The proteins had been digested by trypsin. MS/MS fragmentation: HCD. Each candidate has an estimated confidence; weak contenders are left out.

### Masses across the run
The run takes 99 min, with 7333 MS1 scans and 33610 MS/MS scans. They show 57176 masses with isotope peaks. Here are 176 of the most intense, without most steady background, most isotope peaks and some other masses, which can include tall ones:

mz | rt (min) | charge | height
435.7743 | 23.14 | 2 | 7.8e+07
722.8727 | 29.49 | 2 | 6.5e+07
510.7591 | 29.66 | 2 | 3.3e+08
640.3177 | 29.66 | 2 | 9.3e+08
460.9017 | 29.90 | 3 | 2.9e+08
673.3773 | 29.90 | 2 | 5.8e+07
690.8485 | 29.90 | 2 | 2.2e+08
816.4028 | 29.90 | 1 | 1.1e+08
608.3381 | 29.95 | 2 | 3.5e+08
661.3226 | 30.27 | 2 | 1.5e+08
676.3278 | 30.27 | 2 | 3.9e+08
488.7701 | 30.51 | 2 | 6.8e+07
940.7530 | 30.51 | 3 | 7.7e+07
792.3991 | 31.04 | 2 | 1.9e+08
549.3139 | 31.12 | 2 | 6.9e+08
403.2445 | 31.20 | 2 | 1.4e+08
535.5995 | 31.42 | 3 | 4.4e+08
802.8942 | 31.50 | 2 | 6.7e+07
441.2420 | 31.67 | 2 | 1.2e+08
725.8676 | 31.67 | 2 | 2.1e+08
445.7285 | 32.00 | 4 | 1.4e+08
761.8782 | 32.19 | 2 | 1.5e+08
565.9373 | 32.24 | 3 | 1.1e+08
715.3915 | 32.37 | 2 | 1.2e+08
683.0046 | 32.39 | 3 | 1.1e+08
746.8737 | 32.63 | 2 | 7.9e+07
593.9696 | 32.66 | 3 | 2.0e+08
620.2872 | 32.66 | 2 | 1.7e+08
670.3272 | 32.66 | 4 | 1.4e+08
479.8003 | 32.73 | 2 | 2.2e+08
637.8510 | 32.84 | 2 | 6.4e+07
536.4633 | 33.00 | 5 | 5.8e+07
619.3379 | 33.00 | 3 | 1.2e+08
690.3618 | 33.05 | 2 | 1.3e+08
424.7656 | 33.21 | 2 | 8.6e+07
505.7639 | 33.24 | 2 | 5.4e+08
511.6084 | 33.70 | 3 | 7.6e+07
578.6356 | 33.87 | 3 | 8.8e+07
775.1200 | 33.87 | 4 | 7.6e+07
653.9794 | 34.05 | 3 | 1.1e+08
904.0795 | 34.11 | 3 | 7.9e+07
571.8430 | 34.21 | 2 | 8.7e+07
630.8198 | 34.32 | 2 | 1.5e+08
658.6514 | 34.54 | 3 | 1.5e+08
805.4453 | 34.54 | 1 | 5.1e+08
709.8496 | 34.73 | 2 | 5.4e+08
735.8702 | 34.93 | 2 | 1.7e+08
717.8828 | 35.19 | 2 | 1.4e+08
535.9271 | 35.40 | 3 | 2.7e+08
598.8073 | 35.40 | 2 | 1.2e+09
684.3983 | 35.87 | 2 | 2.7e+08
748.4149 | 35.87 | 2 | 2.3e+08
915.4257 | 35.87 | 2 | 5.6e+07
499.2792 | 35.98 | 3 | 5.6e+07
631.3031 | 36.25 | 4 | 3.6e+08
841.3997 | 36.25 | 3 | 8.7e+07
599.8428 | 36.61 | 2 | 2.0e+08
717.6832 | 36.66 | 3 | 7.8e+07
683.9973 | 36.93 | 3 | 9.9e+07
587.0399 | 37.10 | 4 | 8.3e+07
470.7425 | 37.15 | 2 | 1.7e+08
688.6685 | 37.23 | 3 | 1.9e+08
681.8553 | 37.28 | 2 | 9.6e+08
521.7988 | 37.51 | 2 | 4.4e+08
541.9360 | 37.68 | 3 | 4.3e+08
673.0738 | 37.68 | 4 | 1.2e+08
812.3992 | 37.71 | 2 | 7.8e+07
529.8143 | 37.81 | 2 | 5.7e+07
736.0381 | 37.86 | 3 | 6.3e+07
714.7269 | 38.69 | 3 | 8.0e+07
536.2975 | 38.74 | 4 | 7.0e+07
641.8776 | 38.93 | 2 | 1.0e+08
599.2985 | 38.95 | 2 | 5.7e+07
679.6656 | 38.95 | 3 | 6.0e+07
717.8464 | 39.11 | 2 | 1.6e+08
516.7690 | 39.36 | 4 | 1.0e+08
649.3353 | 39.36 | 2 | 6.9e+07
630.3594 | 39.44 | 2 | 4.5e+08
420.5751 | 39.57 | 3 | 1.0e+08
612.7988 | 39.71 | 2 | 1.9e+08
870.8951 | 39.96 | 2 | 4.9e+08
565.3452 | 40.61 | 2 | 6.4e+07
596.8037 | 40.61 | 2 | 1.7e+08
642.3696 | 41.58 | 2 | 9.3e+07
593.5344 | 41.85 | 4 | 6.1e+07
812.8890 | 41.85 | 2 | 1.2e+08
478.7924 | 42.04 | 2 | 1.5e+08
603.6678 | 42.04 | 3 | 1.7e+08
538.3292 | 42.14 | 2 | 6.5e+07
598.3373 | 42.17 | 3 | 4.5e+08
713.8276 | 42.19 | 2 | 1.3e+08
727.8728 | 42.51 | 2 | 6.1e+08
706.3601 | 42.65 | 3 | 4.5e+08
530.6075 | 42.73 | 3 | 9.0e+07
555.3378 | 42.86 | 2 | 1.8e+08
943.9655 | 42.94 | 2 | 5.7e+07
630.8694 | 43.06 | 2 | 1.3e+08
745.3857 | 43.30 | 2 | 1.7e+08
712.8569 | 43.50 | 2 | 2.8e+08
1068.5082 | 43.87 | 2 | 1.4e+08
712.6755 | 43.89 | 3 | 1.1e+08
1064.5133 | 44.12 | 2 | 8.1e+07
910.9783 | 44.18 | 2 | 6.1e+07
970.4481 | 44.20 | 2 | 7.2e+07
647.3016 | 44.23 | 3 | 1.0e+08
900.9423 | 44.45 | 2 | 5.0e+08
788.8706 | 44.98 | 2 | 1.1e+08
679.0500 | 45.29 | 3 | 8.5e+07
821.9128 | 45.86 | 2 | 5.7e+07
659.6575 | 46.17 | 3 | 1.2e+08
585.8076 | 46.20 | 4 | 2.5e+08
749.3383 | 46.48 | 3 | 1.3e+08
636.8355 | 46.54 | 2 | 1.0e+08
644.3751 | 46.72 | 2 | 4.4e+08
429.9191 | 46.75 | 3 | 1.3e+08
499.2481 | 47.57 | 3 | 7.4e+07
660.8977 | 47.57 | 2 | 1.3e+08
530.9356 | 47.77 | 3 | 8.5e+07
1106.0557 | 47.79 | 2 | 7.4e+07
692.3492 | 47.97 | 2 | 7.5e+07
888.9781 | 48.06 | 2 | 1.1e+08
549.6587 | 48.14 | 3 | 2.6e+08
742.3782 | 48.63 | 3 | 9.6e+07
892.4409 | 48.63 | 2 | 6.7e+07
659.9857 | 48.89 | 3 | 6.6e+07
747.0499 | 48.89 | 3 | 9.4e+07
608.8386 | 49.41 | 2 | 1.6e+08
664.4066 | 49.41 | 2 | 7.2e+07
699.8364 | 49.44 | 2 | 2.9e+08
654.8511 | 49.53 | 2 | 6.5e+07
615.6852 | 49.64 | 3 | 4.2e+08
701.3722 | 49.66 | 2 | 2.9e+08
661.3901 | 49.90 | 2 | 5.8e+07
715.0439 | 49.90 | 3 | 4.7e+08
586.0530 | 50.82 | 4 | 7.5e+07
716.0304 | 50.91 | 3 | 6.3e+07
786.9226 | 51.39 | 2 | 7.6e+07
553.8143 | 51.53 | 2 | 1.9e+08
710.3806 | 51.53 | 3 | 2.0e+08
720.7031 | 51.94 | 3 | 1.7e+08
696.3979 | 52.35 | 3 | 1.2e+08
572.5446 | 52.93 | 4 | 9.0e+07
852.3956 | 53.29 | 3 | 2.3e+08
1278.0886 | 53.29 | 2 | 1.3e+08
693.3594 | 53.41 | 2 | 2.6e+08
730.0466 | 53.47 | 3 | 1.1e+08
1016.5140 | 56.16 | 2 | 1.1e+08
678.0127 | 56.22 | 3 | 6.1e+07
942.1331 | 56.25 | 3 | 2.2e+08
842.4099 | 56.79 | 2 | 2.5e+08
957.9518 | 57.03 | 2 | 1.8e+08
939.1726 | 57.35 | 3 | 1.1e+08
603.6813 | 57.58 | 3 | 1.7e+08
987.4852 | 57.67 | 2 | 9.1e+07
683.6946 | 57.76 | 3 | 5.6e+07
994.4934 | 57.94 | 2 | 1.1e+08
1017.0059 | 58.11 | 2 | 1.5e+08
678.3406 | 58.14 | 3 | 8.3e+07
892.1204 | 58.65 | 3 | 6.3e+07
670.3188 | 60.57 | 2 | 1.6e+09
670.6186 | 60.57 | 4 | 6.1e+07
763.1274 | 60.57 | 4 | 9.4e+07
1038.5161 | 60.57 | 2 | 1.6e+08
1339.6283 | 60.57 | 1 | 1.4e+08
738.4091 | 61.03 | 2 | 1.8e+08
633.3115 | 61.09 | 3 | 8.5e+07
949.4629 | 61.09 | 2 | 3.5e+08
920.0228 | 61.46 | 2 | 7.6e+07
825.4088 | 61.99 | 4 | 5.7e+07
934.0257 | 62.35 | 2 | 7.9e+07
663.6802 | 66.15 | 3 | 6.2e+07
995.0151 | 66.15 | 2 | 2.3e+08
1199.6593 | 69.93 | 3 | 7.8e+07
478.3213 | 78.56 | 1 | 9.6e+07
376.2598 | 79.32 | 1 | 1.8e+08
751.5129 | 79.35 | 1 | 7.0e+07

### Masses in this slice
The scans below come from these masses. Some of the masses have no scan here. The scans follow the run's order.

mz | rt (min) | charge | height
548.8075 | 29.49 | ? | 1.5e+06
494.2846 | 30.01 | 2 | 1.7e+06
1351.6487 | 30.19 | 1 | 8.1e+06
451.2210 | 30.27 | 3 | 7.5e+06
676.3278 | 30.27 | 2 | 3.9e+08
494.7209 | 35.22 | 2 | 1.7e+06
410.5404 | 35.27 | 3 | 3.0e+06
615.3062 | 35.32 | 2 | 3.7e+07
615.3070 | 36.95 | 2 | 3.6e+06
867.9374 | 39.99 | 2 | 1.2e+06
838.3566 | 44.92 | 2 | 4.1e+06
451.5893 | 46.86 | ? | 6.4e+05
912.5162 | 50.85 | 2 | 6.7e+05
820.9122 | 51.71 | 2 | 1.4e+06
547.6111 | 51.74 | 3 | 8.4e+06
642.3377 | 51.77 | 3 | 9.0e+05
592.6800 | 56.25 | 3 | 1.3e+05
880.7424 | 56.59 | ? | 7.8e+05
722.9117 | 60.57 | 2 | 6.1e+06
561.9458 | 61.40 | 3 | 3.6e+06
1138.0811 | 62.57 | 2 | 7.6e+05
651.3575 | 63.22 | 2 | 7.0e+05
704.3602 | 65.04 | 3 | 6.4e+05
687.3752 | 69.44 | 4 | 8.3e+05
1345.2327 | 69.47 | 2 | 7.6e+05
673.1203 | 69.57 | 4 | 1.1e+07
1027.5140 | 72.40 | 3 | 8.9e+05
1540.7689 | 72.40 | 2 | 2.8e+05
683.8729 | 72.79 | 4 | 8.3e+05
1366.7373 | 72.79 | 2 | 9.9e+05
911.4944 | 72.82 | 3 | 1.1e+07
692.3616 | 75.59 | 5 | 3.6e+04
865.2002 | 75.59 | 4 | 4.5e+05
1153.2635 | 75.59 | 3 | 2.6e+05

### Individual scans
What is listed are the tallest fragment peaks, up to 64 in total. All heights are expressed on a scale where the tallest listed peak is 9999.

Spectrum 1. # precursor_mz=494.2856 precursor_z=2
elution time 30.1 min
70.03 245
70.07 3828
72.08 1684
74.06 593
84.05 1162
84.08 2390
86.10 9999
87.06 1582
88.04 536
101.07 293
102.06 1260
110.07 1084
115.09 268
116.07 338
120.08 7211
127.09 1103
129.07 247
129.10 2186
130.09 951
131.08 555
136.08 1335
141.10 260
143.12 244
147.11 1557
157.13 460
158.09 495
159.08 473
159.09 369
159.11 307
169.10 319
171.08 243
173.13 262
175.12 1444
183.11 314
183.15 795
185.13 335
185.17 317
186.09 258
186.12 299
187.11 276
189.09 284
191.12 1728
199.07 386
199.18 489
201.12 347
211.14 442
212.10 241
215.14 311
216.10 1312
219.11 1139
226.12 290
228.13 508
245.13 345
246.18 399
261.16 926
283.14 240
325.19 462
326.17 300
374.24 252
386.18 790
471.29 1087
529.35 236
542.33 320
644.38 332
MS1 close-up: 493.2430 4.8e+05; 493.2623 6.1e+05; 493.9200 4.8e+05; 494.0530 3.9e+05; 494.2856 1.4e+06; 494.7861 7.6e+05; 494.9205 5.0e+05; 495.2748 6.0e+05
Annotated peaks: 70.07 -> immonium P, 84.08 -> immonium K-NH3, 86.10 -> immonium L/I, 87.06 -> immonium N, 120.08 -> immonium F, 129.10 -> y1-H2O, 130.09 -> y1-NH3, 141.10 -> int. AP-CO, 147.11 -> y1, 157.13 -> int. AL-CO, 158.09 -> int. NA-CO, 169.10 -> int. AP, 183.15 -> int. PL-CO, 185.13 -> int. AL, 186.09 -> int. NA, 191.12 -> a2, 211.14 -> int. PL, 219.11 -> b2, 228.13 -> int. LN, 261.16 -> y2, 283.14 -> int. NAP, 325.19 -> int. PLN, 374.24 -> y3, 471.29 -> y4, 542.33 -> y5
Plausible peptides:
  FALNAPLNK (prob. 0.99)

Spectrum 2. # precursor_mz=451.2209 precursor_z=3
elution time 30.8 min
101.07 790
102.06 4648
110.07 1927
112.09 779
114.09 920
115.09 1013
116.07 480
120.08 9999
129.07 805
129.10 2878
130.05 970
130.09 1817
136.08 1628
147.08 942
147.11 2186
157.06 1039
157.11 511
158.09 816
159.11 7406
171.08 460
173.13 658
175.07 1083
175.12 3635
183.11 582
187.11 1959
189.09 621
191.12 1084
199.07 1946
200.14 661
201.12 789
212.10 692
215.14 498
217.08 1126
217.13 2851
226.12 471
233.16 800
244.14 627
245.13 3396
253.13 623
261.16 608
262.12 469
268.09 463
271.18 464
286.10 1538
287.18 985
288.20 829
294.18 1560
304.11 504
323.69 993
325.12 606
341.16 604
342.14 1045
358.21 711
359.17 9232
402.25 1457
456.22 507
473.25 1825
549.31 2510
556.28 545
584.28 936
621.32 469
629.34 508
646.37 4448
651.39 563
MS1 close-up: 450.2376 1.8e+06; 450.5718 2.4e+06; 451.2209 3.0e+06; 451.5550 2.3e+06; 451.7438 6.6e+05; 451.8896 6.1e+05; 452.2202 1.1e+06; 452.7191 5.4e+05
Annotated peaks: 102.06 -> immonium E, 112.09 -> immonium R-NH3, 120.08 -> immonium F, 157.11 -> y1-H2O, 158.09 -> y1-NH3, 159.11 -> a2, 175.12 -> y1, 187.11 -> b2, 271.18 -> y2-NH3, 286.10 -> int. SSE-H2O, 288.20 -> y2, 304.11 -> int. SSE, 323.69 -> y5^2, 402.25 -> y3, 549.31 -> y4, 629.34 -> y5-NH3, 646.37 -> y5
Plausible peptides:
  SVSSESEPFNLR (prob. 0.99)

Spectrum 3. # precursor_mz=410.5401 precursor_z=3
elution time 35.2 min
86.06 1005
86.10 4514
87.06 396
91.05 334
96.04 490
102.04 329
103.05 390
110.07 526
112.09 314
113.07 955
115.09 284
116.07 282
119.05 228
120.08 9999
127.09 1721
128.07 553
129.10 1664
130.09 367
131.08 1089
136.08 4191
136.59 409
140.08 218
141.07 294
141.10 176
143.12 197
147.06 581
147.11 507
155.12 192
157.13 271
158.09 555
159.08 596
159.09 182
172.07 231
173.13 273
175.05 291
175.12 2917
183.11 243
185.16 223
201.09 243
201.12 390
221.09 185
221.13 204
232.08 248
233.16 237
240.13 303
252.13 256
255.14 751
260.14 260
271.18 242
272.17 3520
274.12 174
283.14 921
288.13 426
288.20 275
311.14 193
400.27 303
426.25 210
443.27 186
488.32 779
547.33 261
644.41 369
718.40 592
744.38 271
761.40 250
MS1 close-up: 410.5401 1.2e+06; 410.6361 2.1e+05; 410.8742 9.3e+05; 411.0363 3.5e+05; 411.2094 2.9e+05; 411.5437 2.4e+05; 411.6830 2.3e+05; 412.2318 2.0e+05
Annotated peaks: 87.06 -> immonium N, 112.09 -> immonium R-NH3, 120.08 -> immonium F, 131.08 -> a2, 136.08 -> immonium Y, 136.59 -> y2^2, 141.07 -> b2-H2O, 158.09 -> y1-NH3, 159.08 -> b2, 172.07 -> int. GN, 175.12 -> y1, 221.09 -> int. YG, 255.14 -> y2-NH3, 272.17 -> y2, 283.14 -> int. FY-CO, 288.13 -> b3-H2O, 311.14 -> int. FY, 426.25 -> y3-NH3, 443.27 -> y3, 744.38 -> y6-NH3, 761.40 -> y6
Plausible peptides:
  GTFYGNFK(+43.01)PR (prob. 0.90)

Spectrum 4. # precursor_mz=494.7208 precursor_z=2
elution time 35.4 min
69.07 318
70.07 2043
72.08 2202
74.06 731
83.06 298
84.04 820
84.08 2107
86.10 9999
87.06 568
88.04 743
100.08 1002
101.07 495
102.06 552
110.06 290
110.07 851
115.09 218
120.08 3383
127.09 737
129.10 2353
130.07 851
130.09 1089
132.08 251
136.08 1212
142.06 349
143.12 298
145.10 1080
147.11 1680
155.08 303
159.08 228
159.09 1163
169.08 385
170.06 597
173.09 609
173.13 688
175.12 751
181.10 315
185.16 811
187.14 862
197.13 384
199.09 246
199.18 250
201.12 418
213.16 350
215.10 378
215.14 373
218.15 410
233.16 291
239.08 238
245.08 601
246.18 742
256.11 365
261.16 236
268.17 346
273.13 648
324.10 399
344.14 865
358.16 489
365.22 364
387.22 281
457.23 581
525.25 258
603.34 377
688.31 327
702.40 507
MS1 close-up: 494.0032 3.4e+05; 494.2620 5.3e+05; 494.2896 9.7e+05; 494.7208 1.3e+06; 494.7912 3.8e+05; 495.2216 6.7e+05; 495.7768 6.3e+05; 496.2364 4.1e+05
Annotated peaks: 84.08 -> immonium K-NH3, 87.06 -> a1, 120.08 -> immonium F, 129.10 -> y1-H2O, 130.09 -> y1-NH3, 136.08 -> immonium Y, 147.11 -> y1, 159.09 -> immonium W, 201.12 -> y2-NH3, 218.15 -> y2, 273.13 -> a2, 365.22 -> y3, 525.25 -> y4, 688.31 -> y5
Plausible peptides:
  NWYC(+57.02)FAK (prob. 0.95)

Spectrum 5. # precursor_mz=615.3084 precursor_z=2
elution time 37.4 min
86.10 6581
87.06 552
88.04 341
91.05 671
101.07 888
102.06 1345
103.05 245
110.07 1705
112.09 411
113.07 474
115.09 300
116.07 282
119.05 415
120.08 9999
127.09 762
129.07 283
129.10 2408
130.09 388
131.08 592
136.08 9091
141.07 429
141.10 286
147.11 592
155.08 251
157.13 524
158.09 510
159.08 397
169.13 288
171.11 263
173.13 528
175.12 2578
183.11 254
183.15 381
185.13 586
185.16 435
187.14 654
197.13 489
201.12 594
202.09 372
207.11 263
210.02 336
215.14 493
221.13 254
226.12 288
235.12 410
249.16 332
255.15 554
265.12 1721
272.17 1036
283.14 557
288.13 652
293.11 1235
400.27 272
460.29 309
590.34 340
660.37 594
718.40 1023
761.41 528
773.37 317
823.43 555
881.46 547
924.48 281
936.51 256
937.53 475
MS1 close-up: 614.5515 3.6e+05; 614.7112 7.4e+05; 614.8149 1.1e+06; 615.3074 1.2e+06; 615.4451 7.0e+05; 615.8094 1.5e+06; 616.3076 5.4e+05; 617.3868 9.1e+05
Same neutral mass as scan 3, at another charge, but 2 min later. The peaks in common include scan 3's b2, y1, y2 and y6.
Annotated peaks: 87.06 -> immonium N, 112.09 -> immonium R-NH3, 120.08 -> immonium F, 131.08 -> a2, 136.08 -> immonium Y, 141.07 -> b2-H2O, 158.09 -> y1-NH3, 159.08 -> b2, 175.12 -> y1, 255.15 -> y2-NH3, 272.17 -> y2, 288.13 -> b3-H2O, 590.34 -> y4, 761.41 -> y6
Plausible peptides:
  GTFYGNFK(+43.01)PR (prob. 0.50)

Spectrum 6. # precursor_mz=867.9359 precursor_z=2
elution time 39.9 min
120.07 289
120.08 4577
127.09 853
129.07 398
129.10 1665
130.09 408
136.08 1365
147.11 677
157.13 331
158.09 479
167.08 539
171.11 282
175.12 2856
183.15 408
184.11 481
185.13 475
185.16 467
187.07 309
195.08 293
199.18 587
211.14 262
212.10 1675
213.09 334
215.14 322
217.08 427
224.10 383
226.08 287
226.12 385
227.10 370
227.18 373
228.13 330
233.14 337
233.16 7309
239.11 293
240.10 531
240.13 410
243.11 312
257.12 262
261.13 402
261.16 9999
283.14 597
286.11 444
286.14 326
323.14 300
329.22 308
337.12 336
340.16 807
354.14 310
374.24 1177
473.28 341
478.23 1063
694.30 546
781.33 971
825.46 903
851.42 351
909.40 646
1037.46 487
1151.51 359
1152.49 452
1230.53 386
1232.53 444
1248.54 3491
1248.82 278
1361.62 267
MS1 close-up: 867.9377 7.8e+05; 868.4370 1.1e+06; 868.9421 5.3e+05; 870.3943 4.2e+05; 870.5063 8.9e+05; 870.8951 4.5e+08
Annotated peaks: 120.08 -> immonium F, 158.09 -> y1-NH3, 175.12 -> y1, 183.15 -> int. LP-CO, 184.11 -> int. PN-CO, 199.18 -> int. LL-CO, 211.14 -> int. LP, 212.10 -> int. PN, 217.08 -> int. SE, 227.18 -> int. LL, 233.16 -> a2, 243.11 -> int. NQ, 257.12 -> int. QQ, 261.16 -> b2, 340.16 -> int. PNQ, 374.24 -> b3, 478.23 -> y4, 694.30 -> y6, 781.33 -> y7, 909.40 -> y8, 1037.46 -> y9, 1151.51 -> y10, 1230.53 -> y11-H2O, 1248.54 -> y11, 1361.62 -> y12
Plausible peptides:
  LFLLPNQQSSESSER (prob. 0.99)

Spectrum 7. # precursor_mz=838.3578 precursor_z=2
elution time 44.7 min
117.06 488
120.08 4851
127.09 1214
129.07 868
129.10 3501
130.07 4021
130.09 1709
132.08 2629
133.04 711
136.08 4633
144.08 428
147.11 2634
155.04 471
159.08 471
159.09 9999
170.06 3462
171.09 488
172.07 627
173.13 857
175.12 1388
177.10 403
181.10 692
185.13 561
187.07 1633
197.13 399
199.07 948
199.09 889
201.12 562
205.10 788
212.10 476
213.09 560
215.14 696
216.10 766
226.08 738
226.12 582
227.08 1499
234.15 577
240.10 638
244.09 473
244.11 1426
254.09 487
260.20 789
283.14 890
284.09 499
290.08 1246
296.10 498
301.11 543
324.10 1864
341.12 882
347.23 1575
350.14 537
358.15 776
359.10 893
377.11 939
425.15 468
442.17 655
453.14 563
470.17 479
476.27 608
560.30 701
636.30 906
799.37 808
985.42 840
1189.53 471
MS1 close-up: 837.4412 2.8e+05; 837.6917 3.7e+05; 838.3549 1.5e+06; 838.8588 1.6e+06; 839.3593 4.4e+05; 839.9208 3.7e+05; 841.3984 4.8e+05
Annotated peaks: 120.08 -> immonium F, 129.10 -> y1-H2O, 130.09 -> y1-NH3, 133.04 -> immonium C(cam), 136.08 -> immonium Y, 147.11 -> y1, 159.08 -> int. EG-CO, 159.09 -> immonium W, 172.07 -> int. GN, 173.13 -> int. SL-CO, 177.10 -> int. GF-CO, 187.07 -> int. EG, 201.12 -> int. SL, 205.10 -> int. GF, 244.11 -> b2, 260.20 -> y2, 290.08 -> int. C(+57.02)E, 301.11 -> int. GNE, 324.10 -> int. YC(+57.02), 341.12 -> b3-NH3, 347.23 -> y3, 350.14 -> int. GEY, 358.15 -> b3, 359.10 -> int. C(+57.02)ES-H2O, 377.11 -> int. C(+57.02)ES, 453.14 -> int. EYC(+57.02), 470.17 -> b4-NH3, 476.27 -> y4, 636.30 -> y5, 799.37 -> y6, 985.42 -> y8, 1189.53 -> y10
Plausible peptides:
  WGNEGFGEYC(+57.02)ESLK (prob. 0.99)

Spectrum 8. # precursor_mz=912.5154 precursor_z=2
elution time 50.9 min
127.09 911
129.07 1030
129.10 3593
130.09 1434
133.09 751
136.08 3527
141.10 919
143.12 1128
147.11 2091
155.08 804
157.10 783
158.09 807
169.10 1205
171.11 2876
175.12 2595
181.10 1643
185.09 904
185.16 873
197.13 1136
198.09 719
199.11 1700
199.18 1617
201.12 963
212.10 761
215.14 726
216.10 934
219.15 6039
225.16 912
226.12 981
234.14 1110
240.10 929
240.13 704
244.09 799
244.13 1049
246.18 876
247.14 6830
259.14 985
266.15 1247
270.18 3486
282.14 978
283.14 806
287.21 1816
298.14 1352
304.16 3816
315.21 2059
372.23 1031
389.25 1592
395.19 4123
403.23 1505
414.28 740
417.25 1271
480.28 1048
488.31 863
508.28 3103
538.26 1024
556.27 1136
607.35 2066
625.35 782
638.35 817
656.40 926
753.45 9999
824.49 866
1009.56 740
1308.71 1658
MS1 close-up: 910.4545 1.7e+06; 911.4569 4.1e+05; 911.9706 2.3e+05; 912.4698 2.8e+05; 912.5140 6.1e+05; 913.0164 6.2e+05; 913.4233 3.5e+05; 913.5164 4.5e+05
Annotated peaks: 129.10 -> y1-H2O, 130.09 -> y1-NH3, 147.11 -> y1, 198.09 -> int. TGG-H2O, 216.10 -> int. TGG, 219.15 -> a2, 240.13 -> int. AAP, 246.18 -> y2, 247.14 -> b2, 266.15 -> int. APP, 270.18 -> int. VGL, 298.14 -> int. PAE, 304.16 -> int. FVG, 395.19 -> int. PPAE, 403.23 -> b4, 417.25 -> int. FVGL, 488.31 -> y4, 508.28 -> int. PPAEI, 607.35 -> int. PPAEIV, 656.40 -> y6, 753.45 -> y7, 824.49 -> y8, 1009.56 -> y11, 1308.71 -> y14
Plausible peptides:
  VFVGLPTTGGAAPPAEIVK (prob. 0.98)

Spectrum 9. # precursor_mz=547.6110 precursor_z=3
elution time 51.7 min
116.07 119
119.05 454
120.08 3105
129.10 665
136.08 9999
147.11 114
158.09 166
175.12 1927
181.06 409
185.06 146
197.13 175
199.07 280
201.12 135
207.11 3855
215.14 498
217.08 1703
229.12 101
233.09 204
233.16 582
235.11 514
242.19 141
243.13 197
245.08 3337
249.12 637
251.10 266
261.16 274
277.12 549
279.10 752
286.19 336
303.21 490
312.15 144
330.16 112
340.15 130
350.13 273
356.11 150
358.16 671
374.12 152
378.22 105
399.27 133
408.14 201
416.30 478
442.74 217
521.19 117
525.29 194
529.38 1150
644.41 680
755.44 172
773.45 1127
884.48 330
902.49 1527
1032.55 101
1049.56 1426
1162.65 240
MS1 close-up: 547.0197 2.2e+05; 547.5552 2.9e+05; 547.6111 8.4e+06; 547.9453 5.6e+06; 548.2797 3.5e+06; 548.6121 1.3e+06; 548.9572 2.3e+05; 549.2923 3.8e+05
Annotated peaks: 120.08 -> immonium F, 136.08 -> immonium Y, 158.09 -> y1-NH3, 175.12 -> y1, 201.12 -> int. DL-CO, 207.11 -> a2, 215.14 -> int. EL-CO, 217.08 -> int. DE-CO, 229.12 -> int. DL, 233.16 -> int. LF-CO, 235.11 -> b2, 242.19 -> int. LK, 243.13 -> int. EL, 245.08 -> int. DE, 249.12 -> int. FE-CO, 251.10 -> int. YD-CO, 261.16 -> int. LF, 277.12 -> int. FE, 279.10 -> int. YD, 286.19 -> y2-NH3, 303.21 -> y2, 340.15 -> int. DEL-H2O, 350.13 -> b3, 356.11 -> int. EED-H2O, 358.16 -> int. DEL, 374.12 -> int. EED, 378.22 -> y6-H2O^2, 399.27 -> y3-NH3, 408.14 -> int. YDE, 416.30 -> y3, 442.74 -> y7-H2O^2, 521.19 -> int. FEED, 525.29 -> y8^2, 529.38 -> y4, 644.41 -> y5, 755.44 -> y6-H2O, 773.45 -> y6, 884.48 -> y7-H2O, 902.49 -> y7, 1049.56 -> y8, 1162.65 -> y9
Plausible peptides:
  AYDELFEEDLLKR (prob. 0.99)

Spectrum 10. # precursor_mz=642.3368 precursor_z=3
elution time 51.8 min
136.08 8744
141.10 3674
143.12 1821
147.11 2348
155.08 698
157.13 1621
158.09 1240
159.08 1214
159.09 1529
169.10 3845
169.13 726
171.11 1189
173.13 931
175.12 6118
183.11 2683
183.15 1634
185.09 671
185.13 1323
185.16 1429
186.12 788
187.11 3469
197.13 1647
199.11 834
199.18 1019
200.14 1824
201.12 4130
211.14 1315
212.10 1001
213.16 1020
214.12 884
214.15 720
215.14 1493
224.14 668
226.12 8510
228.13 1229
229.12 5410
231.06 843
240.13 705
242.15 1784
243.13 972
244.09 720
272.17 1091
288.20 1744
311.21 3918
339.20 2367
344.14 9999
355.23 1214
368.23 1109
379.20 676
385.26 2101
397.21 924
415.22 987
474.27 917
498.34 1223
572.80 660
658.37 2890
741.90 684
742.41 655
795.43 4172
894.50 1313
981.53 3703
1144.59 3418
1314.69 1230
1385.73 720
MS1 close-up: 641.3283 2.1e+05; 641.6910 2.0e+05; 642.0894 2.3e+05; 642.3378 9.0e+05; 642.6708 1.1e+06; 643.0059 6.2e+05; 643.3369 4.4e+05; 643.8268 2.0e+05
Annotated peaks: 136.08 -> immonium Y, 141.10 -> int. PA-CO, 143.12 -> int. GL-CO, 158.09 -> y1-NH3, 169.10 -> int. PA, 169.13 -> int. VP-CO, 171.11 -> int. GL, 175.12 -> y1, 183.15 -> int. LP-CO, 187.11 -> int. SV, 197.13 -> int. VP, 201.12 -> a2, 211.14 -> int. LP, 226.12 -> int. PAG, 229.12 -> b2, 231.06 -> int. DD, 242.15 -> int. AGL, 288.20 -> y2, 339.20 -> int. PAGL, 344.14 -> b3, 368.23 -> y3-NH3, 385.26 -> y3, 498.34 -> y4, 572.80 -> y9^2, 658.37 -> y5, 741.90 -> y13^2, 795.43 -> y6, 894.50 -> y7, 981.53 -> y8, 1144.59 -> y9, 1314.69 -> y11, 1385.73 -> y12
Plausible peptides:
  LDDVPAGLYSVHC(+57.02)LPLR (prob. 0.99)

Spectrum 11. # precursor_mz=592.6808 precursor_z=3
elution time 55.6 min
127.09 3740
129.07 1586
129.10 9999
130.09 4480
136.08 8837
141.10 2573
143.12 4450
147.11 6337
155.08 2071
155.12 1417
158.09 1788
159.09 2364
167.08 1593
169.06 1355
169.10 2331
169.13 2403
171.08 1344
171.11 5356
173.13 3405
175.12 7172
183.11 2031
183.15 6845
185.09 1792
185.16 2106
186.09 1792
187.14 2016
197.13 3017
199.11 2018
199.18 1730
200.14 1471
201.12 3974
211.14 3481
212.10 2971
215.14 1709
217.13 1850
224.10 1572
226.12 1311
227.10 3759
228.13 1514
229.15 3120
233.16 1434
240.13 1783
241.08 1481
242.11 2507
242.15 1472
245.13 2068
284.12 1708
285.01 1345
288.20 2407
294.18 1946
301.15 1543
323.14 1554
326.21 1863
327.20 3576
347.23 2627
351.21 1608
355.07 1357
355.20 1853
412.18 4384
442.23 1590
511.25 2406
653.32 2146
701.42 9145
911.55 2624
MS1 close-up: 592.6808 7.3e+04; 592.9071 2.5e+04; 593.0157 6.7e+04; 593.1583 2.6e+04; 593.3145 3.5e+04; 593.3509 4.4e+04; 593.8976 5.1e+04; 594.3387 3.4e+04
Annotated peaks: 129.10 -> y1-H2O, 130.09 -> y1-NH3, 143.12 -> a2, 147.11 -> y1, 171.11 -> b2, 224.10 -> int. PSG-H2O, 240.13 -> int. AAP, 242.11 -> int. PSG, 242.15 -> b3, 284.12 -> int. PEG, 347.23 -> y3, 351.21 -> y7^2, 355.20 -> int. IPSG, 412.18 -> int. PEGQ, 442.23 -> int. PSGIS, 511.25 -> int. PEGQV, 653.32 -> b7, 701.42 -> y7, 911.55 -> y9
Plausible peptides:
  VAAPEGQVLPIPSGISLK (prob. 0.90)

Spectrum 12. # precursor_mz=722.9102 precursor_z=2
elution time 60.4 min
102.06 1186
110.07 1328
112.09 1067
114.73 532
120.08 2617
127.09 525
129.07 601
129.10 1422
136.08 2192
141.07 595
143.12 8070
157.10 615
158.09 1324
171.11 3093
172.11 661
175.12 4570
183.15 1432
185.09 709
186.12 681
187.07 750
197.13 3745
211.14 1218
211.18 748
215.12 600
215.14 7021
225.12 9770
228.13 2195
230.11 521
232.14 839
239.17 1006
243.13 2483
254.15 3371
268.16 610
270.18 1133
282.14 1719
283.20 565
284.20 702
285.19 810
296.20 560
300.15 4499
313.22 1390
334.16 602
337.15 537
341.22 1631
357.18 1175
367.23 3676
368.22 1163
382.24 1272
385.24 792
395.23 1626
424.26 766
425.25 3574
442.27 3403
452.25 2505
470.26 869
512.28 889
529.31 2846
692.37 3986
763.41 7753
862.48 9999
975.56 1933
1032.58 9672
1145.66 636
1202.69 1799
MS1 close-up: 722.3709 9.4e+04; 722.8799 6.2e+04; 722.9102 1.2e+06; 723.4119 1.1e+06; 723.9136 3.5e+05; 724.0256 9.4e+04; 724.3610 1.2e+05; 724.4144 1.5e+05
Annotated peaks: 102.06 -> a1, 112.09 -> immonium R-NH3, 136.08 -> immonium Y, 143.12 -> int. LG-CO, 157.10 -> int. SP-CO, 158.09 -> y1-NH3, 171.11 -> int. LG, 175.12 -> y1, 183.15 -> int. PL-CO, 185.09 -> int. SP, 211.14 -> int. PL, 215.12 -> y2-NH3, 215.14 -> a2, 225.12 -> b2-H2O, 228.13 -> int. GIG, 232.14 -> y2, 243.13 -> b2, 268.16 -> int. PLG, 270.18 -> int. GIV, 282.14 -> b3-H2O, 284.20 -> int. LGI, 300.15 -> b3, 341.22 -> int. LGIG, 395.23 -> b4-H2O, 425.25 -> y4-NH3, 442.27 -> y4, 452.25 -> b5-H2O, 470.26 -> b5, 512.28 -> y5-NH3, 529.31 -> y5, 692.37 -> y6, 763.41 -> y7, 862.48 -> y8, 975.56 -> y9, 1032.58 -> y10, 1145.66 -> y11, 1202.69 -> y12
Plausible peptides:
  ELGIGIVAYSPLGR (prob. 0.99)

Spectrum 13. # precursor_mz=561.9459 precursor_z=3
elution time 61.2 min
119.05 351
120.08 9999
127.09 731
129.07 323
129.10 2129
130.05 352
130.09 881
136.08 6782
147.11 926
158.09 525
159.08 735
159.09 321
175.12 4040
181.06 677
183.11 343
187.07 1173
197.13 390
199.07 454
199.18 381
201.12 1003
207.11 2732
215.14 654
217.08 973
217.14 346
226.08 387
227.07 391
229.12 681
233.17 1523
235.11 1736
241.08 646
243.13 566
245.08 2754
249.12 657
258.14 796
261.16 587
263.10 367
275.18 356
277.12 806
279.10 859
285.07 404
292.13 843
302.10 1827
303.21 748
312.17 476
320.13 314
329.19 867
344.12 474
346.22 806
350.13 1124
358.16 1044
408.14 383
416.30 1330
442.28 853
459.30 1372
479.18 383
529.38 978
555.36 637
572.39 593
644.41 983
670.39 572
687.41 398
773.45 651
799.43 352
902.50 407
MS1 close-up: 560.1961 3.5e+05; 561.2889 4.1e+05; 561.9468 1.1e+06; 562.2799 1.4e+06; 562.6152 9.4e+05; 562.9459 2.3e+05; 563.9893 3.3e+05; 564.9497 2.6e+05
Annotated peaks: -
Plausible peptides: none found

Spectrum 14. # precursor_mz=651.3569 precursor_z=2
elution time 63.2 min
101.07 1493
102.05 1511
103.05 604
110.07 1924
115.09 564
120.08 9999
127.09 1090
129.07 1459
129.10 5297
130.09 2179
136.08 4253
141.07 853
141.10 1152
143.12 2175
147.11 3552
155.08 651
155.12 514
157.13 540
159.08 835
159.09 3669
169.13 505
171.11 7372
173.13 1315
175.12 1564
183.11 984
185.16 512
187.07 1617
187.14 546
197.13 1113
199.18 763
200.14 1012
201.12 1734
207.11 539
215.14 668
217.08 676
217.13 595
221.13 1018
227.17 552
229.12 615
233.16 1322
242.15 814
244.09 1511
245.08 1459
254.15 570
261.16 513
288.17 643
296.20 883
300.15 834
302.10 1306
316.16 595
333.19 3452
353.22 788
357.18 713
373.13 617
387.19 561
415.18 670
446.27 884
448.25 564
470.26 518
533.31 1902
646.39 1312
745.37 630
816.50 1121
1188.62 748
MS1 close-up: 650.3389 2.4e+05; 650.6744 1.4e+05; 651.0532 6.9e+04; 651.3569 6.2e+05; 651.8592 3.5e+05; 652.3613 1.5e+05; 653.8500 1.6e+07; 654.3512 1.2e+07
Annotated peaks: 102.05 -> immonium E, 129.10 -> y1-H2O, 130.09 -> y1-NH3, 143.12 -> a2, 147.11 -> y1, 159.09 -> immonium W, 171.11 -> b2, 242.15 -> b3, 244.09 -> int. GAD, 302.10 -> int. DEG, 316.16 -> y2-NH3, 333.19 -> y2, 357.18 -> b4, 373.13 -> int. GADE, 415.18 -> int. DEGI, 446.27 -> y3, 533.31 -> y4, 646.39 -> y5, 816.50 -> y7, 1188.62 -> y11
Plausible peptides:
  IGADEGILSLWK (prob. 0.99)

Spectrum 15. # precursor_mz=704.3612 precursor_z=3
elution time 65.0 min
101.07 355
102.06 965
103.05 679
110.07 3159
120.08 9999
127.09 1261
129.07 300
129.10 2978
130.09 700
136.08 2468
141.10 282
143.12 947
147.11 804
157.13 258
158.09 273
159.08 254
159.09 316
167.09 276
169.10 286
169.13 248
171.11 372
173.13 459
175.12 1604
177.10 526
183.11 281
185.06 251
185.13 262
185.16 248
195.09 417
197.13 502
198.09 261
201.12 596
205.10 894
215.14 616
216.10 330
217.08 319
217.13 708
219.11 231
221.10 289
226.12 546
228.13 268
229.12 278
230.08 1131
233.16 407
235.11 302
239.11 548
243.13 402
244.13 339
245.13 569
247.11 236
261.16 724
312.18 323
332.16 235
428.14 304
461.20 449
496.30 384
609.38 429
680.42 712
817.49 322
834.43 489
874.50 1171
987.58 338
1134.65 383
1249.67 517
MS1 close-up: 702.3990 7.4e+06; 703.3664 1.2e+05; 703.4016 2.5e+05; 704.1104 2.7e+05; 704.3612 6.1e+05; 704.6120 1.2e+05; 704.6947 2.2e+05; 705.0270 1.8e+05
Annotated peaks: 110.07 -> immonium H, 120.08 -> immonium F, 143.12 -> int. GL-CO, 157.13 -> int. AL-CO, 158.09 -> y1-NH3, 167.09 -> int. GH-CO, 171.11 -> int. GL, 173.13 -> int. TV-CO, 175.12 -> y1, 177.10 -> a2, 183.11 -> int. TV-H2O, 185.13 -> int. AL, 195.09 -> int. GH, 198.09 -> int. NT-H2O, 201.12 -> int. TV, 205.10 -> b2, 216.10 -> int. NT, 229.12 -> int. LD, 312.18 -> y2, 496.30 -> y4, 609.38 -> y5, 680.42 -> y6, 817.49 -> y7, 874.50 -> y8, 987.58 -> y9, 1134.65 -> y10, 1249.67 -> y11
Plausible peptides:
  FGLDDNTVDFIGHALALHR (prob. 0.99)

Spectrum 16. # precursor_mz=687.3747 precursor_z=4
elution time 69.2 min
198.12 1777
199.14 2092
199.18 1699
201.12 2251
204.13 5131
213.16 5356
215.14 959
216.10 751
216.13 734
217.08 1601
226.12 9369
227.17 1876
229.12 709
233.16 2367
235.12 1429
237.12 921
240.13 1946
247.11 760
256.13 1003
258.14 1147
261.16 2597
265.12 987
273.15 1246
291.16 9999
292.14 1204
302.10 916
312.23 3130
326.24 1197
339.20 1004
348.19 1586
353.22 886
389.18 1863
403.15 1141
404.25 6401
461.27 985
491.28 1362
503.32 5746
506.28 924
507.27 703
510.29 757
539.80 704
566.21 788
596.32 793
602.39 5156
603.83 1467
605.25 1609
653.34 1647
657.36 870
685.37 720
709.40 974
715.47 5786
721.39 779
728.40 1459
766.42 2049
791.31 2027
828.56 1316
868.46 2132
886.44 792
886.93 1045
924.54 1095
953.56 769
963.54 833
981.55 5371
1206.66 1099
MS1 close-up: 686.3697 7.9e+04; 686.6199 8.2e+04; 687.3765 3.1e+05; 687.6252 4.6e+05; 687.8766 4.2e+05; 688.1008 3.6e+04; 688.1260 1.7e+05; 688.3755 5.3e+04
Annotated peaks: 198.12 -> b2-H2O, 199.14 -> int. VV, 199.18 -> int. IL-CO, 201.12 -> int. LS, 204.13 -> y2, 213.16 -> int. LV, 215.14 -> int. TL, 216.13 -> b2, 217.08 -> int. TD, 226.12 -> int. PQ, 227.17 -> int. IL, 233.16 -> int. LF-CO, 237.12 -> int. YT-CO, 240.13 -> int. LSG-H2O, 247.11 -> int. YT-H2O, 258.14 -> int. LSG, 261.16 -> int. LF, 265.12 -> int. YT, 273.15 -> y3-H2O, 291.16 -> y3, 292.14 -> int. PH(+57.02), 302.10 -> int. DAD, 312.23 -> int. LVV, 326.24 -> int. ILV, 339.20 -> int. LPQ, 389.18 -> int. PQY, 403.15 -> int. TDAD, 404.25 -> y4, 491.28 -> b8^2, 503.32 -> y5, 539.80 -> b9^2, 602.39 -> y6, 603.83 -> b10^2, 605.25 -> int. PQYTD, 653.34 -> int. PH(+57.02)TLF, 685.37 -> b11^2, 715.47 -> y7, 721.39 -> b6, 766.42 -> int. PH(+57.02)TLFL, 828.56 -> y8, 868.46 -> b7, 886.44 -> b15^2, 886.93 -> b15^2 13C, 963.54 -> b8-H2O, 981.55 -> b8, 1206.66 -> b10
Plausible peptides:
  SKPH(+57.02)TLFLPQYTDADFILVVLSGK (prob. 0.40)
  SK(+57.02)PHTLFLPQYTDADFILVVLSGK (prob. 0.20)
  (+57.02)-SKPHTLFLPQYTDADFILVVLSGK (prob. 0.05)
  (+57.02)-SKPHTIFLPQYTDADFILVVLSGK (prob. 0.05)

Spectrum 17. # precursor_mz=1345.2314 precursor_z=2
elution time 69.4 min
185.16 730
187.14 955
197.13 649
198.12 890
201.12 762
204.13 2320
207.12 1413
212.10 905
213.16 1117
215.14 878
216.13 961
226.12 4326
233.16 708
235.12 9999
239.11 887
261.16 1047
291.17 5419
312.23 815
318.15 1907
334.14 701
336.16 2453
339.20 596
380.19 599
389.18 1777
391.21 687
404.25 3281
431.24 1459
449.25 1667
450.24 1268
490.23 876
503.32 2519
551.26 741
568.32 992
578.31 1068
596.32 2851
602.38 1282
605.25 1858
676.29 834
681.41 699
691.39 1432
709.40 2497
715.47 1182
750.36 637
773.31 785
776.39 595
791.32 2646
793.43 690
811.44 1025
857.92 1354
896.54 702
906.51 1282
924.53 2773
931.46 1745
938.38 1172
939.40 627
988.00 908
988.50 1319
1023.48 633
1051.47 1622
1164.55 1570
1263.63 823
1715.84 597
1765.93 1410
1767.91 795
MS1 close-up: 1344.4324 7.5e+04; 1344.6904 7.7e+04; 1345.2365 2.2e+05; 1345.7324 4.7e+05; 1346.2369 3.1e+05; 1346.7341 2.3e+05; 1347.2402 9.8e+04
Annotated peaks: 198.12 -> b2-H2O, 204.13 -> y2, 216.13 -> b2, 291.17 -> y3, 312.23 -> int. LVV, 318.15 -> int. PHT-H2O, 334.14 -> int. ADF, 336.16 -> int. PHT, 339.20 -> int. LPQ, 389.18 -> int. PQY, 404.25 -> y4, 449.25 -> int. PHTL, 450.24 -> b4, 490.23 -> int. PQYT, 503.32 -> y5, 596.32 -> int. PHTLF, 602.38 -> y6, 605.25 -> int. PQYTD, 676.29 -> int. PQYTDA, 709.40 -> int. PHTLFL, 715.47 -> y7, 793.43 -> b7-H2O, 811.44 -> b7, 857.92 -> b15^2, 896.54 -> a8, 906.51 -> b8-H2O, 924.53 -> b8, 931.46 -> b16^2, 988.00 -> b17^2, 988.50 -> b17^2 13C, 1765.93 -> y16
Plausible peptides:
  SKPHTLFLPQYTDADFILVVLSGK (prob. 0.50)
  SKPHTIFLPQYTDADFILVVLSGK (prob. 0.50)
Mass alone cannot separate the I and L versions.

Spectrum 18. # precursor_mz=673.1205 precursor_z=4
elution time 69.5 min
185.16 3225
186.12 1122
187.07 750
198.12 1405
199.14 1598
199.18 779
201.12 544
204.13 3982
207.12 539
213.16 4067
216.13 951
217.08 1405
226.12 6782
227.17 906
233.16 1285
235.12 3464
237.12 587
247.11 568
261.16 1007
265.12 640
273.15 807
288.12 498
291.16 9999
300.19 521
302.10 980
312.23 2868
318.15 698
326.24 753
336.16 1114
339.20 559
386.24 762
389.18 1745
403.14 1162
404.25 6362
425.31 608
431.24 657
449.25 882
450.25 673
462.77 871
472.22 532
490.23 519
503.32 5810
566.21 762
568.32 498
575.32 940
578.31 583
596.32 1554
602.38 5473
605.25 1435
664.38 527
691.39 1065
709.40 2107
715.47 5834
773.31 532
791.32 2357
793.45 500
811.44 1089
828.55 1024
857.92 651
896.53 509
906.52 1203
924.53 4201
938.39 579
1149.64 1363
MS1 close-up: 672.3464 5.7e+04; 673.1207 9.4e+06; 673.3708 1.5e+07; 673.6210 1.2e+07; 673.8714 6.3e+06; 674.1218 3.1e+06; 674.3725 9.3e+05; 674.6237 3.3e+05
Annotated peaks: 185.16 -> int. LV-CO, 186.12 -> y2-H2O, 187.07 -> int. DA, 198.12 -> b2-H2O, 199.14 -> int. VV, 199.18 -> int. IL-CO, 201.12 -> int. LS, 204.13 -> y2, 207.12 -> int. PH-CO, 213.16 -> int. LV, 216.13 -> b2, 217.08 -> int. TD, 226.12 -> int. PQ, 227.17 -> int. IL, 233.16 -> int. LF-CO, 235.12 -> int. PH, 237.12 -> int. YT-CO, 247.11 -> int. YT-H2O, 261.16 -> int. LF, 265.12 -> int. YT, 273.15 -> y3-H2O, 288.12 -> int. TDA, 291.16 -> y3, 300.19 -> int. VLS, 302.10 -> int. DAD, 312.23 -> int. LVV, 318.15 -> int. PHT-H2O, 326.24 -> int. ILV, 336.16 -> int. PHT, 339.20 -> int. LPQ, 386.24 -> y4-H2O, 389.18 -> int. PQY, 403.14 -> int. TDAD, 404.25 -> y4, 425.31 -> int. ILVV, 449.25 -> int. PHTL, 450.25 -> b4, 462.77 -> b8^2, 490.23 -> int. PQYT, 503.32 -> y5, 575.32 -> b10^2, 596.32 -> int. PHTLF, 602.38 -> y6, 605.25 -> int. PQYTD, 664.38 -> b6, 709.40 -> int. PHTLFL, 715.47 -> y7, 811.44 -> b7, 828.55 -> y8, 857.92 -> b15^2, 896.53 -> a8, 906.52 -> b8-H2O, 924.53 -> b8, 1149.64 -> b10
Plausible peptides:
  SKPHTLFLPQYTDADFILVVLSGK (prob. 0.50)
  SKPHTIFLPQYTDADFILVVLSGK (prob. 0.50)
Mass alone cannot separate the I and L versions.

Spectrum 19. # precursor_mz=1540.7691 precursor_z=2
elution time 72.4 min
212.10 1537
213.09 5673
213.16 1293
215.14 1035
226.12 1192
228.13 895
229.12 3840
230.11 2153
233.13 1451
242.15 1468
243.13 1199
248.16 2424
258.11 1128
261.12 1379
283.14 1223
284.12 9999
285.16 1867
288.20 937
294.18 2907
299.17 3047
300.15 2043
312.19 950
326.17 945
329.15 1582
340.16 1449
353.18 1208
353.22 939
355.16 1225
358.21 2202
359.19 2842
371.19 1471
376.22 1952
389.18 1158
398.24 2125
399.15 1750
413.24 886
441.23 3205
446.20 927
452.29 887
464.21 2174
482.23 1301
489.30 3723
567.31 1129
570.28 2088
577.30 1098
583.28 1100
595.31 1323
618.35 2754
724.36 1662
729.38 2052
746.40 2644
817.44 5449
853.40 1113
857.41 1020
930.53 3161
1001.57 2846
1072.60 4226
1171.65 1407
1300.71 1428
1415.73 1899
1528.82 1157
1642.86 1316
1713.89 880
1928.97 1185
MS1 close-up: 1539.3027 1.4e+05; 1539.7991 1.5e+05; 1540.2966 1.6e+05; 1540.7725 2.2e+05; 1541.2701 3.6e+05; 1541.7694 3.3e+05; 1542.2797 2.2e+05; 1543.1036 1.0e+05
Annotated peaks: 212.10 -> int. QT-H2O, 213.09 -> int. PD, 215.14 -> int. TL, 228.13 -> int. NL, 229.12 -> b2, 230.11 -> int. QT, 242.15 -> int. LQ, 243.13 -> int. LE, 248.16 -> y2, 258.11 -> int. QE, 284.12 -> int. APD, 294.18 -> int. PTL-H2O, 299.17 -> int. ANL, 300.15 -> b3, 312.19 -> int. PTL, 329.15 -> int. AQE, 353.18 -> int. QEL-H2O, 355.16 -> int. APDA, 358.21 -> y3-H2O, 359.19 -> y3-NH3, 371.19 -> int. QEL, 376.22 -> y3, 441.23 -> int. PTLE, 482.23 -> int. PDAPT, 489.30 -> y4, 583.28 -> b6, 595.31 -> int. PDAPTL, 618.35 -> y5, 729.38 -> y6-NH3, 746.40 -> y6, 817.44 -> y7, 930.53 -> y8, 1001.57 -> y9, 1072.60 -> y10, 1171.65 -> y11, 1300.71 -> y12, 1415.73 -> y13, 1528.82 -> y14, 1642.86 -> y15, 1713.89 -> y16, 1928.97 -> y18
Plausible peptides:
  DIAPDAPTLEETNANLDEVAALAQELQTK (prob. 0.99)

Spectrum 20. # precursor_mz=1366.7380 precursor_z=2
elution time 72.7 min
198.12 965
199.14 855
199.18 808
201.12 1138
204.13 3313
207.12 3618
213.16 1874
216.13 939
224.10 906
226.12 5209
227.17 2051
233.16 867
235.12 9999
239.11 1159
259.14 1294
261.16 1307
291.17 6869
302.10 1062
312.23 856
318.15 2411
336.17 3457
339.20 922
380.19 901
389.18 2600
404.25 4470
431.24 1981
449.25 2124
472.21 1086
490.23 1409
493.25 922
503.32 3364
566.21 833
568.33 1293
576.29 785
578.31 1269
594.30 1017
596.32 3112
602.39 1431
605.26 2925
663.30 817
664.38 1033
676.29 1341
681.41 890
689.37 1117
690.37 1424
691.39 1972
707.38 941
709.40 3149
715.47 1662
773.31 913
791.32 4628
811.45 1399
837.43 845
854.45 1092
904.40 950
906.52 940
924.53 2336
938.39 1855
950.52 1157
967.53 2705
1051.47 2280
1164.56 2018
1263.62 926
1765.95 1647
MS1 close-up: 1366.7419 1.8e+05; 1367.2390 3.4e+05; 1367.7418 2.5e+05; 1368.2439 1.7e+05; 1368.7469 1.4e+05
Annotated peaks: 204.13 -> y2, 259.14 -> b2, 291.17 -> y3, 302.10 -> int. DAD, 312.23 -> int. LVV, 318.15 -> int. PHT-H2O, 336.17 -> int. PHT, 339.20 -> int. LPQ, 389.18 -> int. PQY, 404.25 -> y4, 449.25 -> int. PHTL, 490.23 -> int. PQYT, 493.25 -> b4, 503.32 -> y5, 576.29 -> b5-H2O, 594.30 -> b5, 596.32 -> int. PHTLF, 602.39 -> y6, 605.26 -> int. PQYTD, 676.29 -> int. PQYTDA, 707.38 -> b6, 709.40 -> int. PHTLFL, 715.47 -> y7, 854.45 -> b7, 950.52 -> b8-NH3, 967.53 -> b8
Plausible peptides:
  SK(+43.01)PHTLFLPQYTDADFILVVLSGK (prob. 0.85)

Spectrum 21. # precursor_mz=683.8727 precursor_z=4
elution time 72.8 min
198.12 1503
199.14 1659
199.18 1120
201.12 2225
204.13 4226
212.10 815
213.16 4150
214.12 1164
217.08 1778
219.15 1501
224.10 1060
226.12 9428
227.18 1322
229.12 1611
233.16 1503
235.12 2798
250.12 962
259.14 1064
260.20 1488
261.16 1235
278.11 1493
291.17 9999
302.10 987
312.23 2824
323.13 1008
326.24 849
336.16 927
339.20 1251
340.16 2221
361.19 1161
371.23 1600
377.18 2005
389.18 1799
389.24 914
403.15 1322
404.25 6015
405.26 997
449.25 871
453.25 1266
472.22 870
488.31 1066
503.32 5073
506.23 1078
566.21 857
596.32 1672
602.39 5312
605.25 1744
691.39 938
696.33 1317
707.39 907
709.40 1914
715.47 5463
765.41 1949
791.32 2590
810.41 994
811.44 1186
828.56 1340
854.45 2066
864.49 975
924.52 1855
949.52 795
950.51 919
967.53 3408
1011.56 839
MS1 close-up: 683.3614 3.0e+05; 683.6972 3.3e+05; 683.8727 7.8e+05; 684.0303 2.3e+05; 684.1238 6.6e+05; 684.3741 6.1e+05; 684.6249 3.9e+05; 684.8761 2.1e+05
Same neutral mass as scan 20, at another charge and at about the same time. Recurring here: that scan's b7, b8, y2, y3, y4, y5, y6 and y7.
Annotated peaks: 204.13 -> y2, 259.14 -> b2, 291.17 -> y3, 302.10 -> int. DAD, 312.23 -> int. LVV, 326.24 -> int. ILV, 336.16 -> int. PHT, 339.20 -> int. LPQ, 389.18 -> int. PQY, 403.15 -> int. TDAD, 404.25 -> y4, 449.25 -> int. PHTL, 503.32 -> y5, 596.32 -> int. PHTLF, 602.39 -> y6, 605.25 -> int. PQYTD, 707.39 -> b6, 709.40 -> int. PHTLFL, 715.47 -> y7, 828.56 -> y8, 854.45 -> b7, 949.52 -> b8-H2O, 950.51 -> b8-NH3, 967.53 -> b8
Plausible peptides:
  SK(+43.01)PHTLFLPQYTDADFILVVLSGK (prob. 0.80)
  (+43.01)-SKPHTLFLPQYTDADFILVVLSGK (prob. 0.05)
  (+43.01)-SKPHTIFLPQYTDADFILVVLSGK (prob. 0.05)

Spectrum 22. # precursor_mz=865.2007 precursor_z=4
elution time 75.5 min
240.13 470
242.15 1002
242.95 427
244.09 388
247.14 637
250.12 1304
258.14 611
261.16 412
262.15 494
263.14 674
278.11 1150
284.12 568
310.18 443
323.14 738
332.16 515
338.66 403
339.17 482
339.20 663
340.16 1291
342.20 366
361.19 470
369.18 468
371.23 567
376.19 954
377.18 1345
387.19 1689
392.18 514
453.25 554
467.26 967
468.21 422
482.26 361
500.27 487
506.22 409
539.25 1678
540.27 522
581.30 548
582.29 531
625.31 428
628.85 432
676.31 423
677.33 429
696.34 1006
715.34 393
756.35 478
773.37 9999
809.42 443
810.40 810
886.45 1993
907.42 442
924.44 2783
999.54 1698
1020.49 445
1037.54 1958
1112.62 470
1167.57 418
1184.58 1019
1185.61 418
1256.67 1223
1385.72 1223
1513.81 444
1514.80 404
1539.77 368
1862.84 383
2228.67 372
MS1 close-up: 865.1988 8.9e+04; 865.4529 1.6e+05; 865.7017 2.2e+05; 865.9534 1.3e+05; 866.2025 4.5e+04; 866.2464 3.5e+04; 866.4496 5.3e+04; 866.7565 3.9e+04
Annotated peaks: 240.13 -> int. KE-H2O, 242.15 -> int. QL, 244.09 -> b2, 247.14 -> int. FV, 250.12 -> int. YN-CO, 258.14 -> int. KE, 261.16 -> int. IF, 262.15 -> y2, 278.11 -> int. YN, 338.66 -> y5^2, 342.20 -> int. LDI, 361.19 -> int. FVN, 371.23 -> int. EIK, 376.19 -> y3, 387.19 -> y6^2, 500.27 -> y8^2, 539.25 -> y4, 676.31 -> y5, 756.35 -> y6-NH3, 773.37 -> y6, 886.45 -> y7, 999.54 -> y8, 1112.62 -> y9, 1256.67 -> y11, 1385.72 -> y12, 1513.81 -> y13
Plausible peptides:
  ENSQLQDLDIFVNSVEIKEGSLLLPHYNSR (prob. 0.90)

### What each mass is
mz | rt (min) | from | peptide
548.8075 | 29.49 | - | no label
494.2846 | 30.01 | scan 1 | FALNAPLNK
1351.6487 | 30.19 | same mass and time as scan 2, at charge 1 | SVSSESEPFNLR
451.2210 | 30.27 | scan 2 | SVSSESEPFNLR
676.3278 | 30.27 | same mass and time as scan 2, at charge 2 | SVSSESEPFNLR
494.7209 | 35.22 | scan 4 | NWYC(+57.02)FAK
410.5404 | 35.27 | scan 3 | GTFYGNFK(+43.01)PR
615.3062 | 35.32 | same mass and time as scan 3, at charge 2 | GTFYGNFK(+43.01)PR
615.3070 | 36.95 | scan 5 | GTFYGNFK(+43.01)PR (uncertain)
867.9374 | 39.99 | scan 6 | LFLLPNQQSSESSER
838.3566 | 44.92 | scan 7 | WGNEGFGEYC(+57.02)ESLK
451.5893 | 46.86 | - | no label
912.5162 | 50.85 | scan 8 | VFVGLPTTGGAAPPAEIVK
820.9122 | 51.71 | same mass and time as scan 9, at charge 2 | AYDELFEEDLLKR
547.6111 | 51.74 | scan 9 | AYDELFEEDLLKR
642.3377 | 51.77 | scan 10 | LDDVPAGLYSVHC(+57.02)LPLR
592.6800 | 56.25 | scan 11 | VAAPEGQVLPIPSGISLK
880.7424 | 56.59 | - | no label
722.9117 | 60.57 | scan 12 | ELGIGIVAYSPLGR
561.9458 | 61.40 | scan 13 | no label
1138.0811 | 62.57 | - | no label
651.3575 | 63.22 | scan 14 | IGADEGILSLWK
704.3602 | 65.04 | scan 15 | FGLDDNTVDFIGHALALHR
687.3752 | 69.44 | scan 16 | SKPH(+57.02)TLFLPQYTDADFILVVLSGK (only a guess)
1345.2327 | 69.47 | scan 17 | SKPHTLFLPQYTDADFILVVLSGK (I or L uncertain)
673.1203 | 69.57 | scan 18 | SKPHTLFLPQYTDADFILVVLSGK (I or L uncertain)
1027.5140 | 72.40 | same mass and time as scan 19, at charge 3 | DIAPDAPTLEETNANLDEVAALAQELQTK
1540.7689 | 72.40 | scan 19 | DIAPDAPTLEETNANLDEVAALAQELQTK
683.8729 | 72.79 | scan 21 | SK(+43.01)PHTLFLPQYTDADFILVVLSGK (site uncertain)
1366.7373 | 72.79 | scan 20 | SK(+43.01)PHTLFLPQYTDADFILVVLSGK
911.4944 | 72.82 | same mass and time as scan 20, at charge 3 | SK(+43.01)PHTLFLPQYTDADFILVVLSGK
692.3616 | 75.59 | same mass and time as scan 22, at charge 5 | ENSQLQDLDIFVNSVEIKEGSLLLPHYNSR
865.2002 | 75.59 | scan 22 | ENSQLQDLDIFVNSVEIKEGSLLLPHYNSR
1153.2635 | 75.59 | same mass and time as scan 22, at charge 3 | ENSQLQDLDIFVNSVEIKEGSLLLPHYNSR